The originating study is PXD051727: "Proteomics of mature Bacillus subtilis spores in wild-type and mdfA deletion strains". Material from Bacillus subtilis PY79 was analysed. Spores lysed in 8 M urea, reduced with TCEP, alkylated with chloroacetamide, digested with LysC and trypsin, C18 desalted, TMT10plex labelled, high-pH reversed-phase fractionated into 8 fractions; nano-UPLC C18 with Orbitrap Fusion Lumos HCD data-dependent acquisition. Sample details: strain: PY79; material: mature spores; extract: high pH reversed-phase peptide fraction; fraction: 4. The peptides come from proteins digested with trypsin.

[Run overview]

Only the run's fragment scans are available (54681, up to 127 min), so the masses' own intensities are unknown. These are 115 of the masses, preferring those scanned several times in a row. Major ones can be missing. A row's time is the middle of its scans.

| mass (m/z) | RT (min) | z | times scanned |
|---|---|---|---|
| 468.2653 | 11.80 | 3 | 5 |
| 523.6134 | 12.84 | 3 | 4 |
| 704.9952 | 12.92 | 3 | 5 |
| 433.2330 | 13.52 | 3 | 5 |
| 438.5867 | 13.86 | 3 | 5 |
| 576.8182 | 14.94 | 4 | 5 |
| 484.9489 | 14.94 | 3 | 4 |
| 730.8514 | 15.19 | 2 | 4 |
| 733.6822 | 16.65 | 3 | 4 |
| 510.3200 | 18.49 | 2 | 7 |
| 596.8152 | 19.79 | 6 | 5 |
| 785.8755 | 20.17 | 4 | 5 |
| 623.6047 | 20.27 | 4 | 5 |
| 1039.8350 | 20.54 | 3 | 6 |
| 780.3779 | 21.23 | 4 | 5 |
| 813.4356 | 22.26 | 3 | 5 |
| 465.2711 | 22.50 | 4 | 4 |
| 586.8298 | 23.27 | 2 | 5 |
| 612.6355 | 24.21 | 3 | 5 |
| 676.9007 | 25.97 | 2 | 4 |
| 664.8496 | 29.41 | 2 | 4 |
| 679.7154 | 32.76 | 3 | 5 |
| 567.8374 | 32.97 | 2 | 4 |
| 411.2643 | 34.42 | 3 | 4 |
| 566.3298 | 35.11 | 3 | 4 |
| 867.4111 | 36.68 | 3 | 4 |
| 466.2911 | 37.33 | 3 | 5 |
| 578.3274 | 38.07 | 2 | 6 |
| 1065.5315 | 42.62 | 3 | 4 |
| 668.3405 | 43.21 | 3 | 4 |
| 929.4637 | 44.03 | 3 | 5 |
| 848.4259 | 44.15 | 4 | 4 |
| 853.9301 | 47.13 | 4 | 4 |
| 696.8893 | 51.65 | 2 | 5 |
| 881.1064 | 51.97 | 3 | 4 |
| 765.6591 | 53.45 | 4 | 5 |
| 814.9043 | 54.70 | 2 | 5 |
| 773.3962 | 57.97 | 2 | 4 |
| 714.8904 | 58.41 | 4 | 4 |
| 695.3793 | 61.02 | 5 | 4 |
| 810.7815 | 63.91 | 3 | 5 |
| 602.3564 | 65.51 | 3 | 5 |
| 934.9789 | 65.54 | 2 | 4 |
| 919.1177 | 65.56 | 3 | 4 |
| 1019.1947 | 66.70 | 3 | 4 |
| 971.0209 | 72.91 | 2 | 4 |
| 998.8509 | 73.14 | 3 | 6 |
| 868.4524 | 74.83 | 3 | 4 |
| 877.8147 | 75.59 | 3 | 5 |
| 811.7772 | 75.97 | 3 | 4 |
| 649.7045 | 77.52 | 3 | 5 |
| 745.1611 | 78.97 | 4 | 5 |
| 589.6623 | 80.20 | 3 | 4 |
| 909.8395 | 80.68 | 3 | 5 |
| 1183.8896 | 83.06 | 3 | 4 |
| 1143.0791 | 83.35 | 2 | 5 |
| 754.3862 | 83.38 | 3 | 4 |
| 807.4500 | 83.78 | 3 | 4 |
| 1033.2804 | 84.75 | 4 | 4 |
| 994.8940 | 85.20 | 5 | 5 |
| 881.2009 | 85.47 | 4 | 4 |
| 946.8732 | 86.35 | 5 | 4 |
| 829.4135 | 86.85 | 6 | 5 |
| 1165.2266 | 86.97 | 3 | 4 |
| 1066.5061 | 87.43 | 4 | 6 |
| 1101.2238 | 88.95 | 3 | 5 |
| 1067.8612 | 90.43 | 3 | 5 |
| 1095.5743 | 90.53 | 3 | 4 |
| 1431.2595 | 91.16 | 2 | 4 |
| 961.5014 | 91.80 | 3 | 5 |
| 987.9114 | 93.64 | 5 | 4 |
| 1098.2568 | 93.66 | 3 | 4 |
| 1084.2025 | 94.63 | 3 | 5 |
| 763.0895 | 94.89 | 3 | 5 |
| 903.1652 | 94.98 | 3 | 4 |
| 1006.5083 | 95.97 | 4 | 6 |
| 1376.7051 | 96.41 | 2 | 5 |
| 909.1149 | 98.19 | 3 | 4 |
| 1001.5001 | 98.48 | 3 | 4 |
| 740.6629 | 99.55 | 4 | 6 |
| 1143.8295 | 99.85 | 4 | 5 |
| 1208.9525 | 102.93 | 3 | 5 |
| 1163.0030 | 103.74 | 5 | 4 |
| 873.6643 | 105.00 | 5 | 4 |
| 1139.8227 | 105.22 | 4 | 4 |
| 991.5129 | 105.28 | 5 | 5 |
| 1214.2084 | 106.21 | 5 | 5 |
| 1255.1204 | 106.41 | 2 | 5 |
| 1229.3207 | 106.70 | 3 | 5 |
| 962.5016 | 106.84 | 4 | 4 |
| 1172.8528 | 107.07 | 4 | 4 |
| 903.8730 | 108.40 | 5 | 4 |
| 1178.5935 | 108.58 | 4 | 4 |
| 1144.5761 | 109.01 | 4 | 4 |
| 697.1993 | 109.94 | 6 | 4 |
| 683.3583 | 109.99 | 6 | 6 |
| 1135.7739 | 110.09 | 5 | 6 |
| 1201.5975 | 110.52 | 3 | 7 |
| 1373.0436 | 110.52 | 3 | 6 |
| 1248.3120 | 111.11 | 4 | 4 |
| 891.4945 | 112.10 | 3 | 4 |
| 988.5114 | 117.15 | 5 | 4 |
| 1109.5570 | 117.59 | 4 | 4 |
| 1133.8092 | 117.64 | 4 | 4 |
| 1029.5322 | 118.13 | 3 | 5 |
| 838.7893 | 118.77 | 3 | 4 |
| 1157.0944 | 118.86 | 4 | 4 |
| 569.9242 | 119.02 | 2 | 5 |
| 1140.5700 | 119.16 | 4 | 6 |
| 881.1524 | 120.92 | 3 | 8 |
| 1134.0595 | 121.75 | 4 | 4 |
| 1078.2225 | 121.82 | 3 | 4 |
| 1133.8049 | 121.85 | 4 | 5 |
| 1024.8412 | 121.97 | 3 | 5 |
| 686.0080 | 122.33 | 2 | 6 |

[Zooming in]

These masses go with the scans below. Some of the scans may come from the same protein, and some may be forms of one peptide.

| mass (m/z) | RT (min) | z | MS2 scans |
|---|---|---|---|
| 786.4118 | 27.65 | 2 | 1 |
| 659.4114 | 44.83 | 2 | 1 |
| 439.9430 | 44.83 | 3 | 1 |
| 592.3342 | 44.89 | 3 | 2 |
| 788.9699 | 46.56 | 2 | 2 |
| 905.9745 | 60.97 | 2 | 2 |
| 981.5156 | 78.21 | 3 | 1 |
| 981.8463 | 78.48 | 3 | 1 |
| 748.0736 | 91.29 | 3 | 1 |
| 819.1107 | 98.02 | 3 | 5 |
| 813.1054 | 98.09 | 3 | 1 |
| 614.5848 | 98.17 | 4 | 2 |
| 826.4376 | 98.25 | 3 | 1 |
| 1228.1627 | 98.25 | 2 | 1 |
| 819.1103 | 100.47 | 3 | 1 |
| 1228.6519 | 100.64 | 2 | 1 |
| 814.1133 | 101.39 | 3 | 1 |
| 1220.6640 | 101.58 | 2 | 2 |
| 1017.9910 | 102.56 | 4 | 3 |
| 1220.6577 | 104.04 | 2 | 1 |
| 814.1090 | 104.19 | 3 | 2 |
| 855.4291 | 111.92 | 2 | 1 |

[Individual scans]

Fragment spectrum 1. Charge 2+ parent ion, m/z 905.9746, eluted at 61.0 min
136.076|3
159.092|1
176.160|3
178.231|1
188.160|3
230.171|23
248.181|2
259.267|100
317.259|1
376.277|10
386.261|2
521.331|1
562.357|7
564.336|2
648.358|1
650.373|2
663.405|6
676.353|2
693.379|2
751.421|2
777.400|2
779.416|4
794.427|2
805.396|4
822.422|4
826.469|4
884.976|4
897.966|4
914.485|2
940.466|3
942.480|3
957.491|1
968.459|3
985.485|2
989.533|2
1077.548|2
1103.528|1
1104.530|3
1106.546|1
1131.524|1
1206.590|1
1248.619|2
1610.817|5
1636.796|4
Assignments: -
Proposed peptide: none found

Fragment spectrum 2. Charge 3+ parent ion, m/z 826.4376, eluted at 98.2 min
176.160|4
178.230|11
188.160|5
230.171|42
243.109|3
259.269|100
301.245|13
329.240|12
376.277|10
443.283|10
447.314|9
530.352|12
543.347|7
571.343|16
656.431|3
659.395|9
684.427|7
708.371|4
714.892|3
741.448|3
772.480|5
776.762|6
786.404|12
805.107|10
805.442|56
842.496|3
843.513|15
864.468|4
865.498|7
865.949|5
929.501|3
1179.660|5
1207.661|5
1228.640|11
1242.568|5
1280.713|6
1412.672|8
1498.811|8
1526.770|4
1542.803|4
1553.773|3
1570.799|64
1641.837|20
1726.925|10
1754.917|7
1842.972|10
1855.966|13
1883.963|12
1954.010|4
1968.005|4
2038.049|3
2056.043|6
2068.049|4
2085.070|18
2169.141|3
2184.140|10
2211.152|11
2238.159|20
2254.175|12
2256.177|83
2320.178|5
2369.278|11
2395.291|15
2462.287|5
Assignments: 376.277 = y1; 447.314 = y2; 329.240 = b1; 443.283 = b2; 571.343 = b3; 684.427 = b4; 741.448 = b5; 842.496 = b6; 1207.661 = b9; 1570.799 = b12; 1641.837 = b13; 1754.917 = b14; 1883.963 = b15; 530.352 = y3-CH4SO; 659.395 = y4-CH4SO; 772.480 = y5-CH4SO; 843.513 = y6-CH4SO; 1842.972 = y15-CH4SO; 2085.070 = y17-CH4SO; 1553.773 = b12-NH3; 2038.049 = b17-CH4SO; 301.245 = a1; 543.347 = a3; 656.431 = a4; 1179.660 = a9; 1542.803 = a12; 1726.925 = a14; 1855.966 = a15; 805.107 = precursor-CH4SO 3+; 230.171 = cleaved tag
Proposed peptide: (tmt)-VNQIGTLTETFDAIEM(ox)AK(tmt) plus a sodium ion in place of a proton (+21.982 Da), site not determined 90%

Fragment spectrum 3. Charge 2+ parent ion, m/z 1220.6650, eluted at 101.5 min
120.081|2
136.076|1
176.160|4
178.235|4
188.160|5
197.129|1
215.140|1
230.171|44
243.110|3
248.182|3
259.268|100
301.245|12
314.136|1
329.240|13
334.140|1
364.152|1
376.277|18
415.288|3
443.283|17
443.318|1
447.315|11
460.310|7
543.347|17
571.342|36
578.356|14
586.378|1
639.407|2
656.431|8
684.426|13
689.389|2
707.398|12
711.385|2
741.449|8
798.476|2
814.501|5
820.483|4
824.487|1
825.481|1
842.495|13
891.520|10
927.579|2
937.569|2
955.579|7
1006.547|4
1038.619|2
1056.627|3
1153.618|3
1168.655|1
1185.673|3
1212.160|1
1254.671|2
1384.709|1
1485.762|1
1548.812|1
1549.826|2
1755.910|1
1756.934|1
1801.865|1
Assignments: 376.277 = y1; 447.315 = y2; 578.356 = y3; 707.398 = y4; 820.483 = y5; 891.520 = y6; 1006.547 = y7; 1153.618 = y8; 1254.671 = y9; 1755.910 = y14; 329.240 = b1; 443.283 = b2; 571.342 = b3; 684.426 = b4; 741.449 = b5; 842.495 = b6; 955.579 = b7; 1056.627 = b8; 1185.673 = b9; 1548.812 = b12; 689.389 = y4-H2O; 824.487 = b6-H2O; 937.569 = b7-H2O; 1038.619 = b8-H2O; 1168.655 = b9-NH3; 301.245 = a1; 415.288 = a2; 543.347 = a3; 656.431 = a4; 814.501 = a6; 197.129 = internal TL-H2O; 215.140 = internal TL; 243.110 = internal NQ; 334.140 = internal FDA; 364.152 = internal TFD; 120.081 = imm F; 230.171 = cleaved tag; 1549.826 = b12 M+1
Proposed peptide: (tmt)-VNQIGTLTETFDAIEMAK(tmt) via the M+1 peak 99%

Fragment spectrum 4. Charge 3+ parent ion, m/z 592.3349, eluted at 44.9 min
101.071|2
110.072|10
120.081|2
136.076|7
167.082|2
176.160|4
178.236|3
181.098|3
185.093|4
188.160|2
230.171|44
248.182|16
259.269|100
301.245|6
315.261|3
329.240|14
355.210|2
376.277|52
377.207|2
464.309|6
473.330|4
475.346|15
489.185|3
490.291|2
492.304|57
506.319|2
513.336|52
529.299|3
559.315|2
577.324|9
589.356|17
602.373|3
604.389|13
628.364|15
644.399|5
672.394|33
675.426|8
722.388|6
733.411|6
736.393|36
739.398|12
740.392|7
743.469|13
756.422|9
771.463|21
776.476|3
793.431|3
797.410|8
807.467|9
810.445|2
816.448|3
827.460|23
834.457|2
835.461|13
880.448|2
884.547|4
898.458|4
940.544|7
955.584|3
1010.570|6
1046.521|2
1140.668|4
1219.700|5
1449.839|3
Assignments: 376.277 = y1; 513.336 = y2; 628.364 = y3; 756.422 = y4; 827.460 = y5; 940.544 = y6; 329.240 = b1; 492.304 = b2; 589.356 = b3; 736.393 = b4; 835.461 = b5; 739.398 = y4-NH3; 1219.700 = y9-CH4SO; 672.394 = b4-CH4SO; 771.463 = b5-CH4SO; 884.547 = b6-CH4SO; 955.584 = b7-CH4SO; 301.245 = a1; 464.309 = a2; 807.467 = a5; 101.071 = imm Q; 110.072 = imm H; 136.076 = imm Y; 230.171 = cleaved tag
Proposed peptide: (tmt)-VYPM(ox)VIAQDHK(tmt) 99%

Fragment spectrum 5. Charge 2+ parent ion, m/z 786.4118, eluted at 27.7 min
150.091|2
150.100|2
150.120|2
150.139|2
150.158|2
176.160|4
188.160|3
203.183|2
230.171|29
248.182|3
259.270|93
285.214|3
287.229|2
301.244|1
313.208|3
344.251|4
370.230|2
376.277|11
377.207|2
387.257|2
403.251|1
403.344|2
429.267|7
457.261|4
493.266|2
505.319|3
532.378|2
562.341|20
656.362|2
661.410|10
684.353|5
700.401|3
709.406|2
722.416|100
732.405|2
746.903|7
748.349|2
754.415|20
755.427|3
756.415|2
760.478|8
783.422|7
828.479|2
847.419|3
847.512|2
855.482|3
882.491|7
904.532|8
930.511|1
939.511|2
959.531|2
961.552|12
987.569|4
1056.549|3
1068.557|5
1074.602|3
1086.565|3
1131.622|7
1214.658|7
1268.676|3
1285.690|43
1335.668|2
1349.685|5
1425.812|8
Assignments: 376.277 = y1; 505.319 = y2; 562.341 = y3; 661.410 = y4; 760.478 = y5; 847.512 = y6; 904.532 = y7; 377.207 = b1; 987.569 = y8-CH4SO; 1074.602 = y9-CH4SO; 1131.622 = y10-CH4SO; 370.230 = b2-CH4SO; 457.261 = b3-CH4SO; 748.349 = b6-CH4SO; 847.419 = b7-CH4SO; 493.266 = a3; 754.415 = precursor-CH4SO 2+; 230.171 = cleaved tag
Proposed peptide: (tmt)-M(ox)GSM(ox)GSVVGEK(tmt) 90%

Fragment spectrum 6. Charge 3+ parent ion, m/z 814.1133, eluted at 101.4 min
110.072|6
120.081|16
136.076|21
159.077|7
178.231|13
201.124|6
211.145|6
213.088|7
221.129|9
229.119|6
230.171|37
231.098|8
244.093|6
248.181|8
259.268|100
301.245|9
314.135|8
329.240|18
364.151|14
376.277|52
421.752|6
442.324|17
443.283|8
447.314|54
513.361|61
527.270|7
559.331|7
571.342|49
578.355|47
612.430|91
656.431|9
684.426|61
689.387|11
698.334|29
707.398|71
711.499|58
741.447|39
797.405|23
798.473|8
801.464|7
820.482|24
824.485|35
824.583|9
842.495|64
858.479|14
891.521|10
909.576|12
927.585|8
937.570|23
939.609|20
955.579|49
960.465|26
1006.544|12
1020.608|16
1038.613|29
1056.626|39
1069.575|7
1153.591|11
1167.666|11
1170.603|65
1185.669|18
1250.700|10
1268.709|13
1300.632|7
Assignments: 376.277 = y1; 447.314 = y2; 578.355 = y3; 707.398 = y4; 820.482 = y5; 891.521 = y6; 1006.544 = y7; 329.240 = b1; 443.283 = b2; 571.342 = b3; 684.426 = b4; 741.447 = b5; 842.495 = b6; 955.579 = b7; 1056.626 = b8; 1185.669 = b9; 689.387 = y4-H2O; 824.485 = b6-H2O; 937.570 = b7-H2O; 1038.613 = b8-H2O; 1167.666 = b9-H2O; 1268.709 = b10-H2O; 301.245 = a1; 656.431 = a4; 927.585 = a7; 159.077 = internal GT; 213.088 = internal TE-H2O; 231.098 = internal TE; 364.151 = internal TFD; 120.081 = imm F; 230.171 = cleaved tag
Proposed peptide: (tmt)-VNQIGTLTETFDAIEMAK(tmt) via the M+1 peak 99%

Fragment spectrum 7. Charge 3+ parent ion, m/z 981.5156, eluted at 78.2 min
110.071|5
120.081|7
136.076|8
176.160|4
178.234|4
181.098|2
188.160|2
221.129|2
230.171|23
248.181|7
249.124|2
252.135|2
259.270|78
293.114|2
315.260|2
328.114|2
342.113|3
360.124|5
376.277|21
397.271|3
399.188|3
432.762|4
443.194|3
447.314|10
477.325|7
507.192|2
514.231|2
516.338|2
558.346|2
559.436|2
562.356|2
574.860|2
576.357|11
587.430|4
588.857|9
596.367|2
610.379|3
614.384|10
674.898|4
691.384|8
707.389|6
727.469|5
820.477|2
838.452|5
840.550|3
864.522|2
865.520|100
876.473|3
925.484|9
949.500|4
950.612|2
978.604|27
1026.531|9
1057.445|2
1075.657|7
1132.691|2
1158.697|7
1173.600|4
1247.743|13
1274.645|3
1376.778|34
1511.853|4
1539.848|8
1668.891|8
Assignments: 376.277 = y1; 447.314 = y2; 576.357 = y3; 691.384 = y4; 838.452 = y5; 925.484 = y6; 1026.531 = y7; 1173.600 = y8; 1274.645 = y9; 587.430 = b1; 865.520 = b3; 978.604 = b4; 1075.657 = b5; 588.857 = b6 2+; 1247.743 = b7; 1376.778 = b8; 1539.848 = b9; 1668.891 = b10; 558.346 = y3-H2O; 1158.697 = b6-H2O; 876.473 = b11-H2O 2+; 559.436 = a1; 950.612 = a4; 1511.853 = a9; 221.129 = internal TF-CO; 249.124 = internal TF; 293.114 = internal EY; 399.188 = internal PTAE; 120.081 = imm F; 136.076 = imm Y; 230.171 = cleaved tag
Proposed peptide: (tmt)-K(tmt)YDIPTAEYETFTSFDEAK(tmt) 99%

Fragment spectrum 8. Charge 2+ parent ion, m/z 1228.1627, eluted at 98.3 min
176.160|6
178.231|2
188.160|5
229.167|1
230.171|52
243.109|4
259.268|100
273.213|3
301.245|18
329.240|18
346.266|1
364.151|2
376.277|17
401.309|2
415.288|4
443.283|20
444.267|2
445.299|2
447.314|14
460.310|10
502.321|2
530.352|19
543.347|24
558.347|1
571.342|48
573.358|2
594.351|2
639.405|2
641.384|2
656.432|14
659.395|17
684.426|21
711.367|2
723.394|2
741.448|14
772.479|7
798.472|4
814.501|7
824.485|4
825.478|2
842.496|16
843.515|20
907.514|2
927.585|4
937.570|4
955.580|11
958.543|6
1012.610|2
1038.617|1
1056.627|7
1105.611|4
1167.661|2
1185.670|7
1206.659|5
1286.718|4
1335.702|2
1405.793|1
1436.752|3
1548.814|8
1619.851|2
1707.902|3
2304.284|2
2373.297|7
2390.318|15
Relative to scan 2, this peptide measures about 21.98 Da lighter. The peaks in common include that scan's b1, b2, b3, b4, b5, b6, y1 and y2. Moved by the same mass: scan 2's b9 to 1185.670, b12 to 1548.814, b13 to 1619.851.
Assignments: 376.277 = y1; 447.314 = y2; 594.351 = y3; 723.394 = y4; 907.514 = y6; 329.240 = b1; 443.283 = b2; 571.342 = b3; 684.426 = b4; 741.448 = b5; 842.496 = b6; 955.580 = b7; 1056.627 = b8; 1185.670 = b9; 1286.718 = b10; 1548.814 = b12; 1619.851 = b13; 530.352 = y3-CH4SO; 659.395 = y4-CH4SO; 772.479 = y5-CH4SO; 843.515 = y6-CH4SO; 958.543 = y7-CH4SO; 1105.611 = y8-CH4SO; 1206.659 = y9-CH4SO; 1335.702 = y10-CH4SO; 1436.752 = y11-CH4SO; 1707.902 = y14-CH4SO; 824.485 = b6-H2O; 937.570 = b7-H2O; 1038.617 = b8-H2O; 1167.661 = b9-H2O; 301.245 = a1; 415.288 = a2; 543.347 = a3; 656.432 = a4; 814.501 = a6; 927.585 = a7; 243.109 = internal NQ; 364.151 = internal TFD; 230.171 = cleaved tag
Proposed peptide: (tmt)-VNQIGTLTETFDAIEM(ox)AK(tmt) 99%

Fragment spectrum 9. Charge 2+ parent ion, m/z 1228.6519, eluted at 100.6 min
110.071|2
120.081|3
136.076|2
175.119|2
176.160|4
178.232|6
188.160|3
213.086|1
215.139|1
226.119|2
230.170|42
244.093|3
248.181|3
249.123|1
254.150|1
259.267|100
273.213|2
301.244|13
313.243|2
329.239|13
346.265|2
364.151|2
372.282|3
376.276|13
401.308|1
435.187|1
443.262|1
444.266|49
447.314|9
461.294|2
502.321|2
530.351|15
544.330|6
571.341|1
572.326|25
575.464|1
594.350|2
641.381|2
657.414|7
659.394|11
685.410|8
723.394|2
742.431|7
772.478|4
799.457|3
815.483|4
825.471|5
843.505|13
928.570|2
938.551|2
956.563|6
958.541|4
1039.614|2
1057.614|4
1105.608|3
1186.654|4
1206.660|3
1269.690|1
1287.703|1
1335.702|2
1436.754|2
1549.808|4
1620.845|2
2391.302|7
Against scan 8, the neutral mass is about 0.98 Da heavier. Shared peaks include that scan's b1, y1, y2, y3 and y4. Moved by the same mass: scan 8's b2 to 444.266, b3 to 572.326, b4 to 685.410, b5 to 742.431, b7 to 956.563.
Assignments: 376.276 = y1; 447.314 = y2; 594.350 = y3; 723.394 = y4; 329.239 = b1; 444.266 = b2; 572.326 = b3; 685.410 = b4; 742.431 = b5; 956.563 = b7; 1057.614 = b8; 1186.654 = b9; 1287.703 = b10; 1549.808 = b12; 1620.845 = b13; 530.351 = y3-CH4SO; 659.394 = y4-CH4SO; 772.478 = y5-CH4SO; 958.541 = y7-CH4SO; 1105.608 = y8-CH4SO; 1206.660 = y9-CH4SO; 1335.702 = y10-CH4SO; 1436.754 = y11-CH4SO; 825.471 = b6-H2O; 938.551 = b7-H2O; 1269.690 = b10-H2O; 301.244 = a1; 544.330 = a3; 657.414 = a4; 928.570 = a7; 364.151 = internal TFD; 435.187 = internal TFDA; 120.081 = imm F; 230.170 = cleaved tag
Proposed peptide: (tmt)-VN(deam)QIGTLTETFDAIEM(ox)AK(tmt) 99%

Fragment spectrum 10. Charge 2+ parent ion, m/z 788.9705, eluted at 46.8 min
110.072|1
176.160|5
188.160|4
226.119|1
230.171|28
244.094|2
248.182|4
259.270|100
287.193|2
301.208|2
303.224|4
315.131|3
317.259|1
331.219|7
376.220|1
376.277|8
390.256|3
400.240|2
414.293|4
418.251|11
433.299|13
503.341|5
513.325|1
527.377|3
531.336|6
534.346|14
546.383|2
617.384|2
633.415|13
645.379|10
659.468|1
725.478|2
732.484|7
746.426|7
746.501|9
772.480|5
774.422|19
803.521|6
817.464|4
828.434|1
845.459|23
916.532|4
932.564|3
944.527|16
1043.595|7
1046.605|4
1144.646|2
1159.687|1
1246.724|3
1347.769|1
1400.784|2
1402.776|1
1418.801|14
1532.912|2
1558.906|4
Assignments: 376.277 = y1; 433.299 = y2; 534.346 = y3; 633.415 = y4; 732.484 = y5; 803.521 = y6; 932.564 = y7; 1046.605 = y8; 1159.687 = y9; 1246.724 = y10; 331.219 = b1; 418.251 = b2; 531.336 = b3; 645.379 = b4; 774.422 = b5; 845.459 = b6; 944.527 = b7; 1043.595 = b8; 1144.646 = b9; 400.240 = b2-H2O; 513.325 = b3-H2O; 828.434 = b6-NH3; 303.224 = a1; 390.256 = a2; 503.341 = a3; 617.384 = a4; 746.426 = a5; 817.464 = a6; 916.532 = a7; 244.094 = internal NE; 315.131 = internal NEA; 230.171 = cleaved tag
Proposed peptide: (tmt)-TSLNEAVVTGK(tmt) 99%

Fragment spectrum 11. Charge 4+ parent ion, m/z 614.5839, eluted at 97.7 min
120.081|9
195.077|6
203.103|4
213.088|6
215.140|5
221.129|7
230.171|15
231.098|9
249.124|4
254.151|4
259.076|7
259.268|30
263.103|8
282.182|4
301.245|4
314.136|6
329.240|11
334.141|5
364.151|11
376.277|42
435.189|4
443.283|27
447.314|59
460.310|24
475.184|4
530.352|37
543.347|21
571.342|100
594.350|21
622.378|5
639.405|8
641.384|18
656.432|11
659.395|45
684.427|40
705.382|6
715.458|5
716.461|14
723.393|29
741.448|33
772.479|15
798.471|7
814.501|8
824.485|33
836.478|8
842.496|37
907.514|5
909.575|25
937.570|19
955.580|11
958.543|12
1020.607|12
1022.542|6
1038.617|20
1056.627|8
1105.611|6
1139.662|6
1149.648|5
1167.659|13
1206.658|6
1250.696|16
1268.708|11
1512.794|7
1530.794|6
The same neutral mass as scan 8, at another charge. Recurring here: scan 8's b6, b7, b8, y1, y2, y3, y4 and y6.
Assignments: 376.277 = y1; 447.314 = y2; 594.350 = y3; 723.393 = y4; 836.478 = y5; 907.514 = y6; 1022.542 = y7; 329.240 = b1; 443.283 = b2; 571.342 = b3; 684.427 = b4; 741.448 = b5; 842.496 = b6; 955.580 = b7; 1056.627 = b8; 530.352 = y3-CH4SO; 659.395 = y4-CH4SO; 705.382 = y4-H2O; 772.479 = y5-CH4SO; 958.543 = y7-CH4SO; 1105.611 = y8-CH4SO; 1206.658 = y9-CH4SO; 824.485 = b6-H2O; 937.570 = b7-H2O; 1038.617 = b8-H2O; 1167.659 = b9-H2O; 1268.708 = b10-H2O; 1530.794 = b12-H2O; 301.245 = a1; 543.347 = a3; 656.432 = a4; 814.501 = a6; 203.103 = internal TE-CO; 213.088 = internal TE-H2O; 215.140 = internal TL; 221.129 = internal TF-CO; 231.098 = internal TE; 249.124 = internal TF; 263.103 = internal FD; 334.141 = internal FDA; 364.151 = internal TFD; 435.189 = internal TFDA; 120.081 = imm F; 230.171 = cleaved tag
Proposed peptide: (tmt)-VNQIGTLTETFDAIEM(ox)AK(tmt) 99%

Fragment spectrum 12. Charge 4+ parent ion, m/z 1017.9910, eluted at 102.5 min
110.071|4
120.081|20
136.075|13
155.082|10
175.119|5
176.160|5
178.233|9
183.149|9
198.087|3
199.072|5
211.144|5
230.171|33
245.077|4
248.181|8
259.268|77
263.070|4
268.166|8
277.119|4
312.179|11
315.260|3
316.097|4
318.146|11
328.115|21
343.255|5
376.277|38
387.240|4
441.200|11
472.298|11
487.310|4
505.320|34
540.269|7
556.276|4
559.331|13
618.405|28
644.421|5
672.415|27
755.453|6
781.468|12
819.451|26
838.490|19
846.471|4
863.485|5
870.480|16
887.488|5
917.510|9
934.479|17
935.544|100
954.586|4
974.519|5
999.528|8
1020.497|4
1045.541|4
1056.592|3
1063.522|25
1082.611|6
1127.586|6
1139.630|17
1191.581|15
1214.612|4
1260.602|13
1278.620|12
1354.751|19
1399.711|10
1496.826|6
Assignments: 376.277 = y1; 505.320 = y2; 618.405 = y3; 781.468 = y4; 838.490 = y5; 935.544 = y6; 1082.611 = y7; 1139.630 = y8; 343.255 = b1; 472.298 = b2; 559.331 = b3; 672.415 = b4; 819.451 = b5; 934.479 = b6; 1063.522 = b7; 1191.581 = b8; 1278.620 = b9; 487.310 = y2-H2O; 755.453 = b5-CH4SO; 870.480 = b6-CH4SO; 999.528 = b7-CH4SO; 1127.586 = b8-CH4SO; 1214.612 = b9-CH4SO; 1260.602 = b9-H2O; 315.260 = a1; 644.421 = a4; 155.082 = internal PG; 183.149 = internal PL-CO; 211.144 = internal PL; 245.077 = internal DE; 263.070 = internal M(ox)D; 268.166 = internal PLG; 277.119 = internal FE; 318.146 = internal PGY; 120.081 = imm F; 136.075 = imm Y; 230.171 = cleaved tag
Proposed peptide: (tmt)-IESLM(ox)DEQSFEEFNQGM(ox)LSENPLGFPGYLEK(tmt) 99%

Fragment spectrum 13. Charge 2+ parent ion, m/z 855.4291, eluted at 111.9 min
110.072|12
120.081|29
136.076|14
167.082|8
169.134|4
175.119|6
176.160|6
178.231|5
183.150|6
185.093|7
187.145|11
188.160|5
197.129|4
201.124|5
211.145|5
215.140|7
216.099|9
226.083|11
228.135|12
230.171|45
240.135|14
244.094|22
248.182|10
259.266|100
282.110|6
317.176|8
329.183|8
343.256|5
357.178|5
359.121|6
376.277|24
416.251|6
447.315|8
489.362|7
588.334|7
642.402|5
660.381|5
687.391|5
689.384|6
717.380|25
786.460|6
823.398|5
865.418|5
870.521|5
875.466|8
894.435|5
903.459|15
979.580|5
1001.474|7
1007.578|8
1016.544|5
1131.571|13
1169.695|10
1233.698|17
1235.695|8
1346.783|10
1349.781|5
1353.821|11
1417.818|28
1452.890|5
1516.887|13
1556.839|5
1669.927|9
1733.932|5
Assignments: 416.251 = b1; 588.334 = b3; 717.380 = b4; 903.459 = b5; 1016.544 = b6; 1131.571 = b7; 689.384 = a4; 875.466 = a5; 120.081 = imm F; 230.171 = cleaved tag
Proposed peptide: (tmt)-WATEWIDPSFLD via the M+1 peak 35% / (ac)-NSIDLLFEDNMK(tmt) 20% / something else 45%

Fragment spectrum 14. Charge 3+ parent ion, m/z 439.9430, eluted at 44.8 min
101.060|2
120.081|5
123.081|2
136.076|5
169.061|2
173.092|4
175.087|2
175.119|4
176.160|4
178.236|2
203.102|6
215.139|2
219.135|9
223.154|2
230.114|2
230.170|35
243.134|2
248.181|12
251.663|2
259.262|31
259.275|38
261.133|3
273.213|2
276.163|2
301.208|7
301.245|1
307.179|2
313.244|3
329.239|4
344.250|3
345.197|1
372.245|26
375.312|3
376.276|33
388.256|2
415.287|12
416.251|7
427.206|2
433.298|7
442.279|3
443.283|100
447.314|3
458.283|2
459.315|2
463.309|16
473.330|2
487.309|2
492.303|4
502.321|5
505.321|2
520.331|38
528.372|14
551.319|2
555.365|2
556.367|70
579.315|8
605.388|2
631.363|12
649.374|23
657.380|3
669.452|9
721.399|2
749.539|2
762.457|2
Assignments: 376.276 = y1; 463.309 = y2; 520.331 = y3; 649.374 = y4; 762.457 = y5; 301.208 = b1; 372.245 = b2; 443.283 = b3; 556.367 = b4; 669.452 = b5; 223.154 = y2-H2O 2+; 502.321 = y3-H2O; 251.663 = y3-H2O 2+; 631.363 = y4-H2O; 273.213 = a1; 344.250 = a2; 415.287 = a3; 528.372 = a4; 215.139 = internal IE-CO; 243.134 = internal IE; 230.170 = cleaved tag
Proposed peptide: (tmt)-AAAIIEGSK(tmt) 99%

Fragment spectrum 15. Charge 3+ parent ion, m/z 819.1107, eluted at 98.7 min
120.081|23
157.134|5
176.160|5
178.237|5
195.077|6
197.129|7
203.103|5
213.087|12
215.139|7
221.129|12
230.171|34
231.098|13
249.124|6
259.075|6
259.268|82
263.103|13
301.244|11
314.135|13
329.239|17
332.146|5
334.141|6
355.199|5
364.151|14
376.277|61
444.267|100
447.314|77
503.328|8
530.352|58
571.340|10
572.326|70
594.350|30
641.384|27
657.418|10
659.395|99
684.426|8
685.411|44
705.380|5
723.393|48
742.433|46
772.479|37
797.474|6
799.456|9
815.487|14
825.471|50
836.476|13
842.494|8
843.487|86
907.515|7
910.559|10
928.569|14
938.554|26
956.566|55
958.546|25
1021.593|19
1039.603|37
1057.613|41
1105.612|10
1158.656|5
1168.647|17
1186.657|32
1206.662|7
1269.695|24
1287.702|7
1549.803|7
The same neutral mass as scan 8, at another charge and at about the same time. The peaks in common include that scan's b3, b4, b6, y1, y2, y3, y4 and y6.
Assignments: 376.277 = y1; 447.314 = y2; 594.350 = y3; 723.393 = y4; 836.476 = y5; 907.515 = y6; 329.239 = b1; 571.340 = b3; 684.426 = b4; 842.494 = b6; 530.352 = y3-CH4SO; 659.395 = y4-CH4SO; 705.380 = y4-H2O; 772.479 = y5-CH4SO; 958.546 = y7-CH4SO; 1105.612 = y8-CH4SO; 1206.662 = y9-CH4SO; 825.471 = b6-NH3; 938.554 = b7-NH3; 1039.603 = b8-NH3; 1168.647 = b9-NH3; 1269.695 = b10-NH3; 301.244 = a1; 314.135 = internal TET-H2O; 332.146 = internal TET; 334.141 = internal FDA; 364.151 = internal TFD; 120.081 = imm F; 230.171 = cleaved tag
Proposed peptide: (tmt)-VNQIGTLTETFDAIEM(ox)AK(tmt) 99%

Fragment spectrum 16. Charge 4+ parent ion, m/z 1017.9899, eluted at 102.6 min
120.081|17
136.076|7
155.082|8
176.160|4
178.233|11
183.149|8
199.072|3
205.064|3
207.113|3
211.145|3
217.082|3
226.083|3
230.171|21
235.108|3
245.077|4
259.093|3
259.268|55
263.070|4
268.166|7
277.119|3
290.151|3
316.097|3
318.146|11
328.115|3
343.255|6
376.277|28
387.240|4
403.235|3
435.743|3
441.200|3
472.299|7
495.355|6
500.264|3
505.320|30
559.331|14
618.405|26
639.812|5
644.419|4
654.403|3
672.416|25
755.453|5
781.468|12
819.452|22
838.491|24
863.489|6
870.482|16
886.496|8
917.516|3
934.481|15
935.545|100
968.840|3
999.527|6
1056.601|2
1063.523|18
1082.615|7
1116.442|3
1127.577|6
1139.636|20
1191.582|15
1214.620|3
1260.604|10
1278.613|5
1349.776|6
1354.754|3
Same precursor as scan 12 and at about the same time. The peaks in common include scan 12's y1, y2, y3, y4, y5, y6, y7 and y8.
Assignments: 376.277 = y1; 505.320 = y2; 618.405 = y3; 781.468 = y4; 838.491 = y5; 935.545 = y6; 1082.615 = y7; 1139.636 = y8; 1349.776 = y10; 343.255 = b1; 472.299 = b2; 559.331 = b3; 672.416 = b4; 819.452 = b5; 934.481 = b6; 1063.523 = b7; 1191.582 = b8; 1278.613 = b9; 654.403 = b4-H2O; 755.453 = b5-CH4SO; 870.482 = b6-CH4SO; 999.527 = b7-CH4SO; 1127.577 = b8-CH4SO; 1214.620 = b9-CH4SO; 1260.604 = b9-H2O; 644.419 = a4; 155.082 = internal PG; 183.149 = internal PL-CO; 199.072 = internal ES-H2O; 205.064 = internal GM(ox); 207.113 = internal SF-CO; 211.145 = internal PL; 217.082 = internal ES; 235.108 = internal SF; 245.077 = internal DE; 259.093 = internal EE; 263.070 = internal M(ox)D; 268.166 = internal PLG; 277.119 = internal FE; 318.146 = internal PGY; 120.081 = imm F; 136.076 = imm Y; 230.171 = cleaved tag
Proposed peptide: (tmt)-IESLM(ox)DEQSFEEFNQGM(ox)LSENPLGFPGYLEK(tmt) 99%

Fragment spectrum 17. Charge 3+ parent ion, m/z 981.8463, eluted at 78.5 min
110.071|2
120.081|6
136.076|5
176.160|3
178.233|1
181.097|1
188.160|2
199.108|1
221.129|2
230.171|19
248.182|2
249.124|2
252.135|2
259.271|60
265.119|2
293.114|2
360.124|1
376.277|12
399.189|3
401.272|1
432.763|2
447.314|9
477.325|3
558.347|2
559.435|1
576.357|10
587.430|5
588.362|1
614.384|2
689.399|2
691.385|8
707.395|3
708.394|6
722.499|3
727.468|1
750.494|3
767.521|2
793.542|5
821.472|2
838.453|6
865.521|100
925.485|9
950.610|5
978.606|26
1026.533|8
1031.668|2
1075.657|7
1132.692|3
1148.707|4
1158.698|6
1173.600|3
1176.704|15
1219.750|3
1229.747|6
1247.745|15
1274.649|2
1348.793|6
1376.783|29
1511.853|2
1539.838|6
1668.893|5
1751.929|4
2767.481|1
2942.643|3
Assignments: 376.277 = y1; 447.314 = y2; 576.357 = y3; 691.385 = y4; 838.453 = y5; 925.485 = y6; 1026.533 = y7; 1173.600 = y8; 1274.649 = y9; 587.430 = b1; 750.494 = b2; 865.521 = b3; 978.606 = b4; 1075.657 = b5; 1176.704 = b6; 1247.745 = b7; 1376.783 = b8; 1539.838 = b9; 1668.893 = b10; 558.347 = y3-H2O; 1158.698 = b6-H2O; 1751.929 = b11-H2O; 559.435 = a1; 722.499 = a2; 950.610 = a4; 1148.707 = a6; 1219.750 = a7; 1348.793 = a8; 1511.853 = a9; 181.097 = internal PT-H2O; 199.108 = internal PT; 221.129 = internal TF-CO; 249.124 = internal TF; 265.119 = internal EY-CO; 293.114 = internal EY; 399.189 = internal PTAE; 120.081 = imm F; 136.076 = imm Y; 230.171 = cleaved tag
Proposed peptide: (tmt)-K(tmt)YDIPTAEYETFTSFDEAK(tmt) via the M+1 peak 99%

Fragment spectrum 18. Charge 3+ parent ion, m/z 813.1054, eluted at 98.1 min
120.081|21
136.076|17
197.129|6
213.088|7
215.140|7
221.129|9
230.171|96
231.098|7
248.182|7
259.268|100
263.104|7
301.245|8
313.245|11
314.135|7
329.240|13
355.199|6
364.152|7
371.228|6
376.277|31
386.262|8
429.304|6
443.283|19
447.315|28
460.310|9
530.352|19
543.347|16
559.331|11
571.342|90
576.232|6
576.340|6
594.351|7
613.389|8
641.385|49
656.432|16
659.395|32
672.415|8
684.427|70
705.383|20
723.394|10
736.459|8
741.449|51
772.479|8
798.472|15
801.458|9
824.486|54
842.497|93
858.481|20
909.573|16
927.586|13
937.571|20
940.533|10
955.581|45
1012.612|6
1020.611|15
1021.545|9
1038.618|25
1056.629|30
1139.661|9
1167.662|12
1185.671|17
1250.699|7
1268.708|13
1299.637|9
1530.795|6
Compared with scan 11, the neutral mass is about 18.01 Da lighter. Shared peaks include scan 11's b5, b6, b7, b8, y1, y2, y3 and y4.
Assignments: 376.277 = y1; 447.315 = y2; 594.351 = y3; 723.394 = y4; 329.240 = b1; 443.283 = b2; 571.342 = b3; 684.427 = b4; 741.449 = b5; 842.497 = b6; 955.581 = b7; 1056.629 = b8; 1185.671 = b9; 1268.708 = b10; 1530.795 = b12; 429.304 = y2-H2O; 530.352 = y3-CH4SO; 576.340 = y3-H2O; 659.395 = y4-CH4SO; 705.383 = y4-H2O; 772.479 = y5-CH4SO; 824.486 = b6-H2O; 937.571 = b7-H2O; 1038.618 = b8-H2O; 1167.662 = b9-H2O; 1250.699 = b10-H2O; 301.245 = a1; 543.347 = a3; 656.432 = a4; 927.586 = a7; 197.129 = internal TL-H2O; 213.088 = internal ET(-h2o); 215.140 = internal TL; 231.098 = internal TE; 263.104 = internal FD; 314.135 = internal TET(-h2o); 120.081 = imm F; 230.171 = cleaved tag
Proposed peptide: (tmt)-VNQIGTLTET(-h2o)FDAIEM(ox)AK(tmt) 75% / (tmt)-VNQIGTLT(-h2o)ETFDAIEM(ox)AK(tmt) 5% / something else 20%

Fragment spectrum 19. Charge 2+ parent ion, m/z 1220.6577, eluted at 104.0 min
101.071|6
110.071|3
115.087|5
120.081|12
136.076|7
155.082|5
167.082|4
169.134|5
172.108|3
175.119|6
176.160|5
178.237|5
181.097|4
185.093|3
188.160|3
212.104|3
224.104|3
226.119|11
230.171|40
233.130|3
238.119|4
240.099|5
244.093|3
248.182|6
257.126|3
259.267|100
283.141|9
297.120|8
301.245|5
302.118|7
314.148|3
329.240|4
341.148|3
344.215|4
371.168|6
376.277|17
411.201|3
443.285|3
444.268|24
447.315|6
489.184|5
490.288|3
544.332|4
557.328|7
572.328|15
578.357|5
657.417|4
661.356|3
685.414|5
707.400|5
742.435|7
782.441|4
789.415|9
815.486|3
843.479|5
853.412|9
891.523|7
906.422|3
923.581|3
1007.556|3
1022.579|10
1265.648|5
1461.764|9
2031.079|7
Relative to scan 9, this peptide measures about 15.99 Da lighter. Shared peaks include scan 9's b1, b2, b3, b4, b5, y1 and y2. Moved by the same mass: scan 9's y3 to 578.357, y4 to 707.400.
Assignments: 376.277 = y1; 447.315 = y2; 578.357 = y3; 707.400 = y4; 891.523 = y6; 329.240 = b1; 444.268 = b2; 572.328 = b3; 685.414 = b4; 742.435 = b5; 843.479 = b6; 301.245 = a1; 544.332 = a3; 657.417 = a4; 815.486 = a6; 101.071 = imm Q; 120.081 = imm F; 230.171 = cleaved tag
Proposed peptide: (tmt)-VN(deam)QIGTLTETFDAIEMAK(tmt) 95%

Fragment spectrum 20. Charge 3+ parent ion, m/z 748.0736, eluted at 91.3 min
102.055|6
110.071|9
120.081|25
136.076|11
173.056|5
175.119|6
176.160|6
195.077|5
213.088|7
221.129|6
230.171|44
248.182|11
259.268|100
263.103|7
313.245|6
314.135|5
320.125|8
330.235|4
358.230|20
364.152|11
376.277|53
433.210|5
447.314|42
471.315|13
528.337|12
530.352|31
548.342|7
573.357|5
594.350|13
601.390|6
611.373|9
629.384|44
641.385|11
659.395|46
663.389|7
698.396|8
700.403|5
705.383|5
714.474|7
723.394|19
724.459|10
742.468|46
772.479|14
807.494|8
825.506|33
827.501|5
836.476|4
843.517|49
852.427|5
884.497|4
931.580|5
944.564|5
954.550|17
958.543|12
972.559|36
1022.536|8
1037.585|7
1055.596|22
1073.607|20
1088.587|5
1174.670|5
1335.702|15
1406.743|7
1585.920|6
Against scan 11, this peptide measures about 213.11 Da lighter. Shared peaks include that scan's y1, y2, y3, y4, y5 and y7. Shifted by that mass: that scan's b3 to 358.230 (b1 here), b4 to 471.315 (b2 here), b5 to 528.337 (b3 here), b6 to 629.384 (b4 here), b7 to 742.468 (b5 here).
Assignments: 376.277 = y1; 447.314 = y2; 594.350 = y3; 723.394 = y4; 836.476 = y5; 1022.536 = y7; 358.230 = b1; 471.315 = b2; 528.337 = b3; 629.384 = b4; 742.468 = b5; 843.517 = b6; 972.559 = b7; 1073.607 = b8; 1335.702 = b10; 1406.743 = b11; 530.352 = y3-CH4SO; 659.395 = y4-CH4SO; 705.383 = y4-H2O; 772.479 = y5-CH4SO; 958.543 = y7-CH4SO; 611.373 = b4-H2O; 724.459 = b5-H2O; 825.506 = b6-H2O; 954.550 = b7-H2O; 1055.596 = b8-H2O; 330.235 = a1; 601.390 = a4; 714.474 = a5; 944.564 = a7; 263.103 = internal FD; 364.152 = internal TFD; 102.055 = imm E; 120.081 = imm F; 230.171 = cleaved tag
Proposed peptide: (tmt)-QIGTLTETFDAIEM(ox)AK(tmt) 99%

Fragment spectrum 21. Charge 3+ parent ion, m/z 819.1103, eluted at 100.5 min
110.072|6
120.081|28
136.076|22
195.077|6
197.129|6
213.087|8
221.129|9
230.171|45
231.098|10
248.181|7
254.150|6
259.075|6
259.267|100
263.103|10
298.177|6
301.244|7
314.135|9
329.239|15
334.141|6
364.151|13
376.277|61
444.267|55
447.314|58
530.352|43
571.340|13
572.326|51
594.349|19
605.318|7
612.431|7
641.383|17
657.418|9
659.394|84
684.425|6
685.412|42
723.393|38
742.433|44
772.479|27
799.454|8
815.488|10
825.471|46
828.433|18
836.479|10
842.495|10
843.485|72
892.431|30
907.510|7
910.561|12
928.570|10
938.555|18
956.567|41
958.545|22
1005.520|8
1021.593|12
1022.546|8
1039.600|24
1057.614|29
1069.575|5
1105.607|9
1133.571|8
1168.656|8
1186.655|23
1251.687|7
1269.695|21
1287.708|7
Same precursor as scan 15, but 2 min later. Shared peaks include scan 15's b4, b6, y1, y2, y3, y4, y5 and y6.
Assignments: 376.277 = y1; 447.314 = y2; 594.349 = y3; 723.393 = y4; 836.479 = y5; 907.510 = y6; 1022.546 = y7; 329.239 = b1; 571.340 = b3; 684.425 = b4; 842.495 = b6; 530.352 = y3-CH4SO; 659.394 = y4-CH4SO; 772.479 = y5-CH4SO; 958.545 = y7-CH4SO; 1005.520 = y7-NH3; 1105.607 = y8-CH4SO; 825.471 = b6-NH3; 938.555 = b7-NH3; 1039.600 = b8-NH3; 1269.695 = b10-NH3; 301.244 = a1; 334.141 = internal FDA; 364.151 = internal TFD; 120.081 = imm F; 230.171 = cleaved tag
Proposed peptide: (tmt)-VNQIGTLTETFDAIEM(ox)AK(tmt) 99%

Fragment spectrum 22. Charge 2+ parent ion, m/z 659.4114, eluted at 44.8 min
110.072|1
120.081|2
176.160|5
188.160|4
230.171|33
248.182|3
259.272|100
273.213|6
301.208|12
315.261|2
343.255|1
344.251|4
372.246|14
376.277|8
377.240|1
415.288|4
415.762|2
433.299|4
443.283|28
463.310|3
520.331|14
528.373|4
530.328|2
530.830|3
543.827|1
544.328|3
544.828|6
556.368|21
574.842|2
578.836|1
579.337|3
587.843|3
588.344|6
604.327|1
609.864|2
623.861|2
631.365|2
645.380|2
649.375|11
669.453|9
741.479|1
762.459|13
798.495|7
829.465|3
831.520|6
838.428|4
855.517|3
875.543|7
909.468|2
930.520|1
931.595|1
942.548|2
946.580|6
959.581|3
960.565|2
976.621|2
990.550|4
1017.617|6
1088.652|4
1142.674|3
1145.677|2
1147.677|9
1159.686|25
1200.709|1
Same neutral mass as scan 14, at another charge and at about the same time. Recurring here: scan 14's b3, b4, b5, y1, y2, y3, y4 and y5.
Assignments: 376.277 = y1; 463.310 = y2; 520.331 = y3; 649.375 = y4; 762.459 = y5; 875.543 = y6; 946.580 = y7; 1017.617 = y8; 301.208 = b1; 372.246 = b2; 443.283 = b3; 556.368 = b4; 669.453 = b5; 798.495 = b6; 855.517 = b7; 942.548 = b8; 631.365 = y4-H2O; 273.213 = a1; 344.251 = a2; 415.288 = a3; 528.373 = a4; 230.171 = cleaved tag
Proposed peptide: (tmt)-AAAIIEGSK(tmt) 99%

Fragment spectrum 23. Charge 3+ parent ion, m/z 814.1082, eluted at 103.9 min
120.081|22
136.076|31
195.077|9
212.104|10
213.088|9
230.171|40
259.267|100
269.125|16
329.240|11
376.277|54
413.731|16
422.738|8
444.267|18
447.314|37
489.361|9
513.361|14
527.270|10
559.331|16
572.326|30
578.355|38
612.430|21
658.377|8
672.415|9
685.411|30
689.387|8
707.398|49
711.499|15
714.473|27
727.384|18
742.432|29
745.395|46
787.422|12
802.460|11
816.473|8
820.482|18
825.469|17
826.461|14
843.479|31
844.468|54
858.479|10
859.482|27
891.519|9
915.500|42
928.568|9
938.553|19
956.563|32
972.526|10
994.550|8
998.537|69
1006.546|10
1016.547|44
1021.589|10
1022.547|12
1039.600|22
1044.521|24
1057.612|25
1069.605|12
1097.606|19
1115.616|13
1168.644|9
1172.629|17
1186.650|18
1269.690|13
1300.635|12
The same neutral mass as scan 19, at another charge and at about the same time. Recurring here: that scan's b4, b5, b6, y1, y2, y3, y4 and y6.
Assignments: 376.277 = y1; 447.314 = y2; 578.355 = y3; 707.398 = y4; 820.482 = y5; 891.519 = y6; 1006.546 = y7; 329.240 = b1; 444.267 = b2; 572.326 = b3; 685.411 = b4; 742.432 = b5; 843.479 = b6; 956.563 = b7; 1057.612 = b8; 1186.650 = b9; 689.387 = y4-H2O; 825.469 = b6-H2O; 826.461 = b6-NH3; 938.553 = b7-H2O; 1039.600 = b8-H2O; 1168.644 = b9-H2O; 1269.690 = b10-H2O; 928.568 = a7; 120.081 = imm F; 230.171 = cleaved tag
Proposed peptide: (tmt)-VN(deam)QIGTLTETFDAIEMAK(tmt) 98%

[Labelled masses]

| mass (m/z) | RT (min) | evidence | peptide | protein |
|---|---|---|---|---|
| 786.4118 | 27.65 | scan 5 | (tmt)-M(ox)GSM(ox)GSVVGEK(tmt) | accD |
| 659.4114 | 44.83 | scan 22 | (tmt)-AAAIIEGSK(tmt) | purD |
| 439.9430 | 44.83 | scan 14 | (tmt)-AAAIIEGSK(tmt) | purD |
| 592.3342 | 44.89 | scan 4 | (tmt)-VYPM(ox)VIAQDHK(tmt) | purD |
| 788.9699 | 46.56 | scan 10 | (tmt)-TSLNEAVVTGK(tmt) | accD |
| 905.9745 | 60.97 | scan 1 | unassigned | - |
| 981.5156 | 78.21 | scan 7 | (tmt)-K(tmt)YDIPTAEYETFTSFDEAK(tmt) | purD |
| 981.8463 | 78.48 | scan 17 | (tmt)-K(tmt)YDIPTAEYETFTSFDEAK(tmt) via the M+1 peak | purD |
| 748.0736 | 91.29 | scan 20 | (tmt)-QIGTLTETFDAIEM(ox)AK(tmt) | eno |
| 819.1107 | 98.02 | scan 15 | (tmt)-VNQIGTLTETFDAIEM(ox)AK(tmt) | eno |
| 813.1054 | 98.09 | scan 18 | (tmt)-VNQIGTLTET(-h2o)FDAIEM(ox)AK(tmt) (uncertain) | eno, if the peptide is right |
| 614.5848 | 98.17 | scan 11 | (tmt)-VNQIGTLTETFDAIEM(ox)AK(tmt) | eno |
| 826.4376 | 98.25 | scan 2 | (tmt)-VNQIGTLTETFDAIEM(ox)AK(tmt) plus a sodium ion in place of a proton (+21.982 Da), site not determined | eno |
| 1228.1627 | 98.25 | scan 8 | (tmt)-VNQIGTLTETFDAIEM(ox)AK(tmt) | eno |
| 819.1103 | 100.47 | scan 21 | (tmt)-VNQIGTLTETFDAIEM(ox)AK(tmt) | eno |
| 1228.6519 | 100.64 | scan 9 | (tmt)-VN(deam)QIGTLTETFDAIEM(ox)AK(tmt) | eno |
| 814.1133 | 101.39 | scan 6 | (tmt)-VNQIGTLTETFDAIEMAK(tmt) via the M+1 peak | eno |
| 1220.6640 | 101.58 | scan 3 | (tmt)-VNQIGTLTETFDAIEMAK(tmt) via the M+1 peak | eno |
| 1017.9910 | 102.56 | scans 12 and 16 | (tmt)-IESLM(ox)DEQSFEEFNQGM(ox)LSENPLGFPGYLEK(tmt) | accD |
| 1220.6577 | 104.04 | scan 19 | (tmt)-VN(deam)QIGTLTETFDAIEMAK(tmt) | eno |
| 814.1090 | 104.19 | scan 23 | (tmt)-VN(deam)QIGTLTETFDAIEMAK(tmt) | eno |
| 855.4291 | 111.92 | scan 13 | (tmt)-WATEWIDPSFLD via the M+1 peak (only a guess) | - |

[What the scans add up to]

- Scans 2, 3, 6, 8, 9, 11, 15, 19, 20, 21 and 23: 2 peptides of Enolase (eno, P37869). These scans cover residues 340-357 of its 430 residues. Scan 18 may belong here too.
- Scans 4, 7, 14, 17 and 22: 3 peptides of Phosphoribosylamine--glycine ligase (purD, P12039). These scans cover residues 95-103, 112-130 and 204-214 of its 422 residues.
- Scans 5, 10, 12 and 16: 3 peptides of Acetyl-coenzyme A carboxylase carboxyl transferase subunit beta (accD, C0SP93). These scans cover residues 66-96, 104-114 and 133-143 of its 290 residues.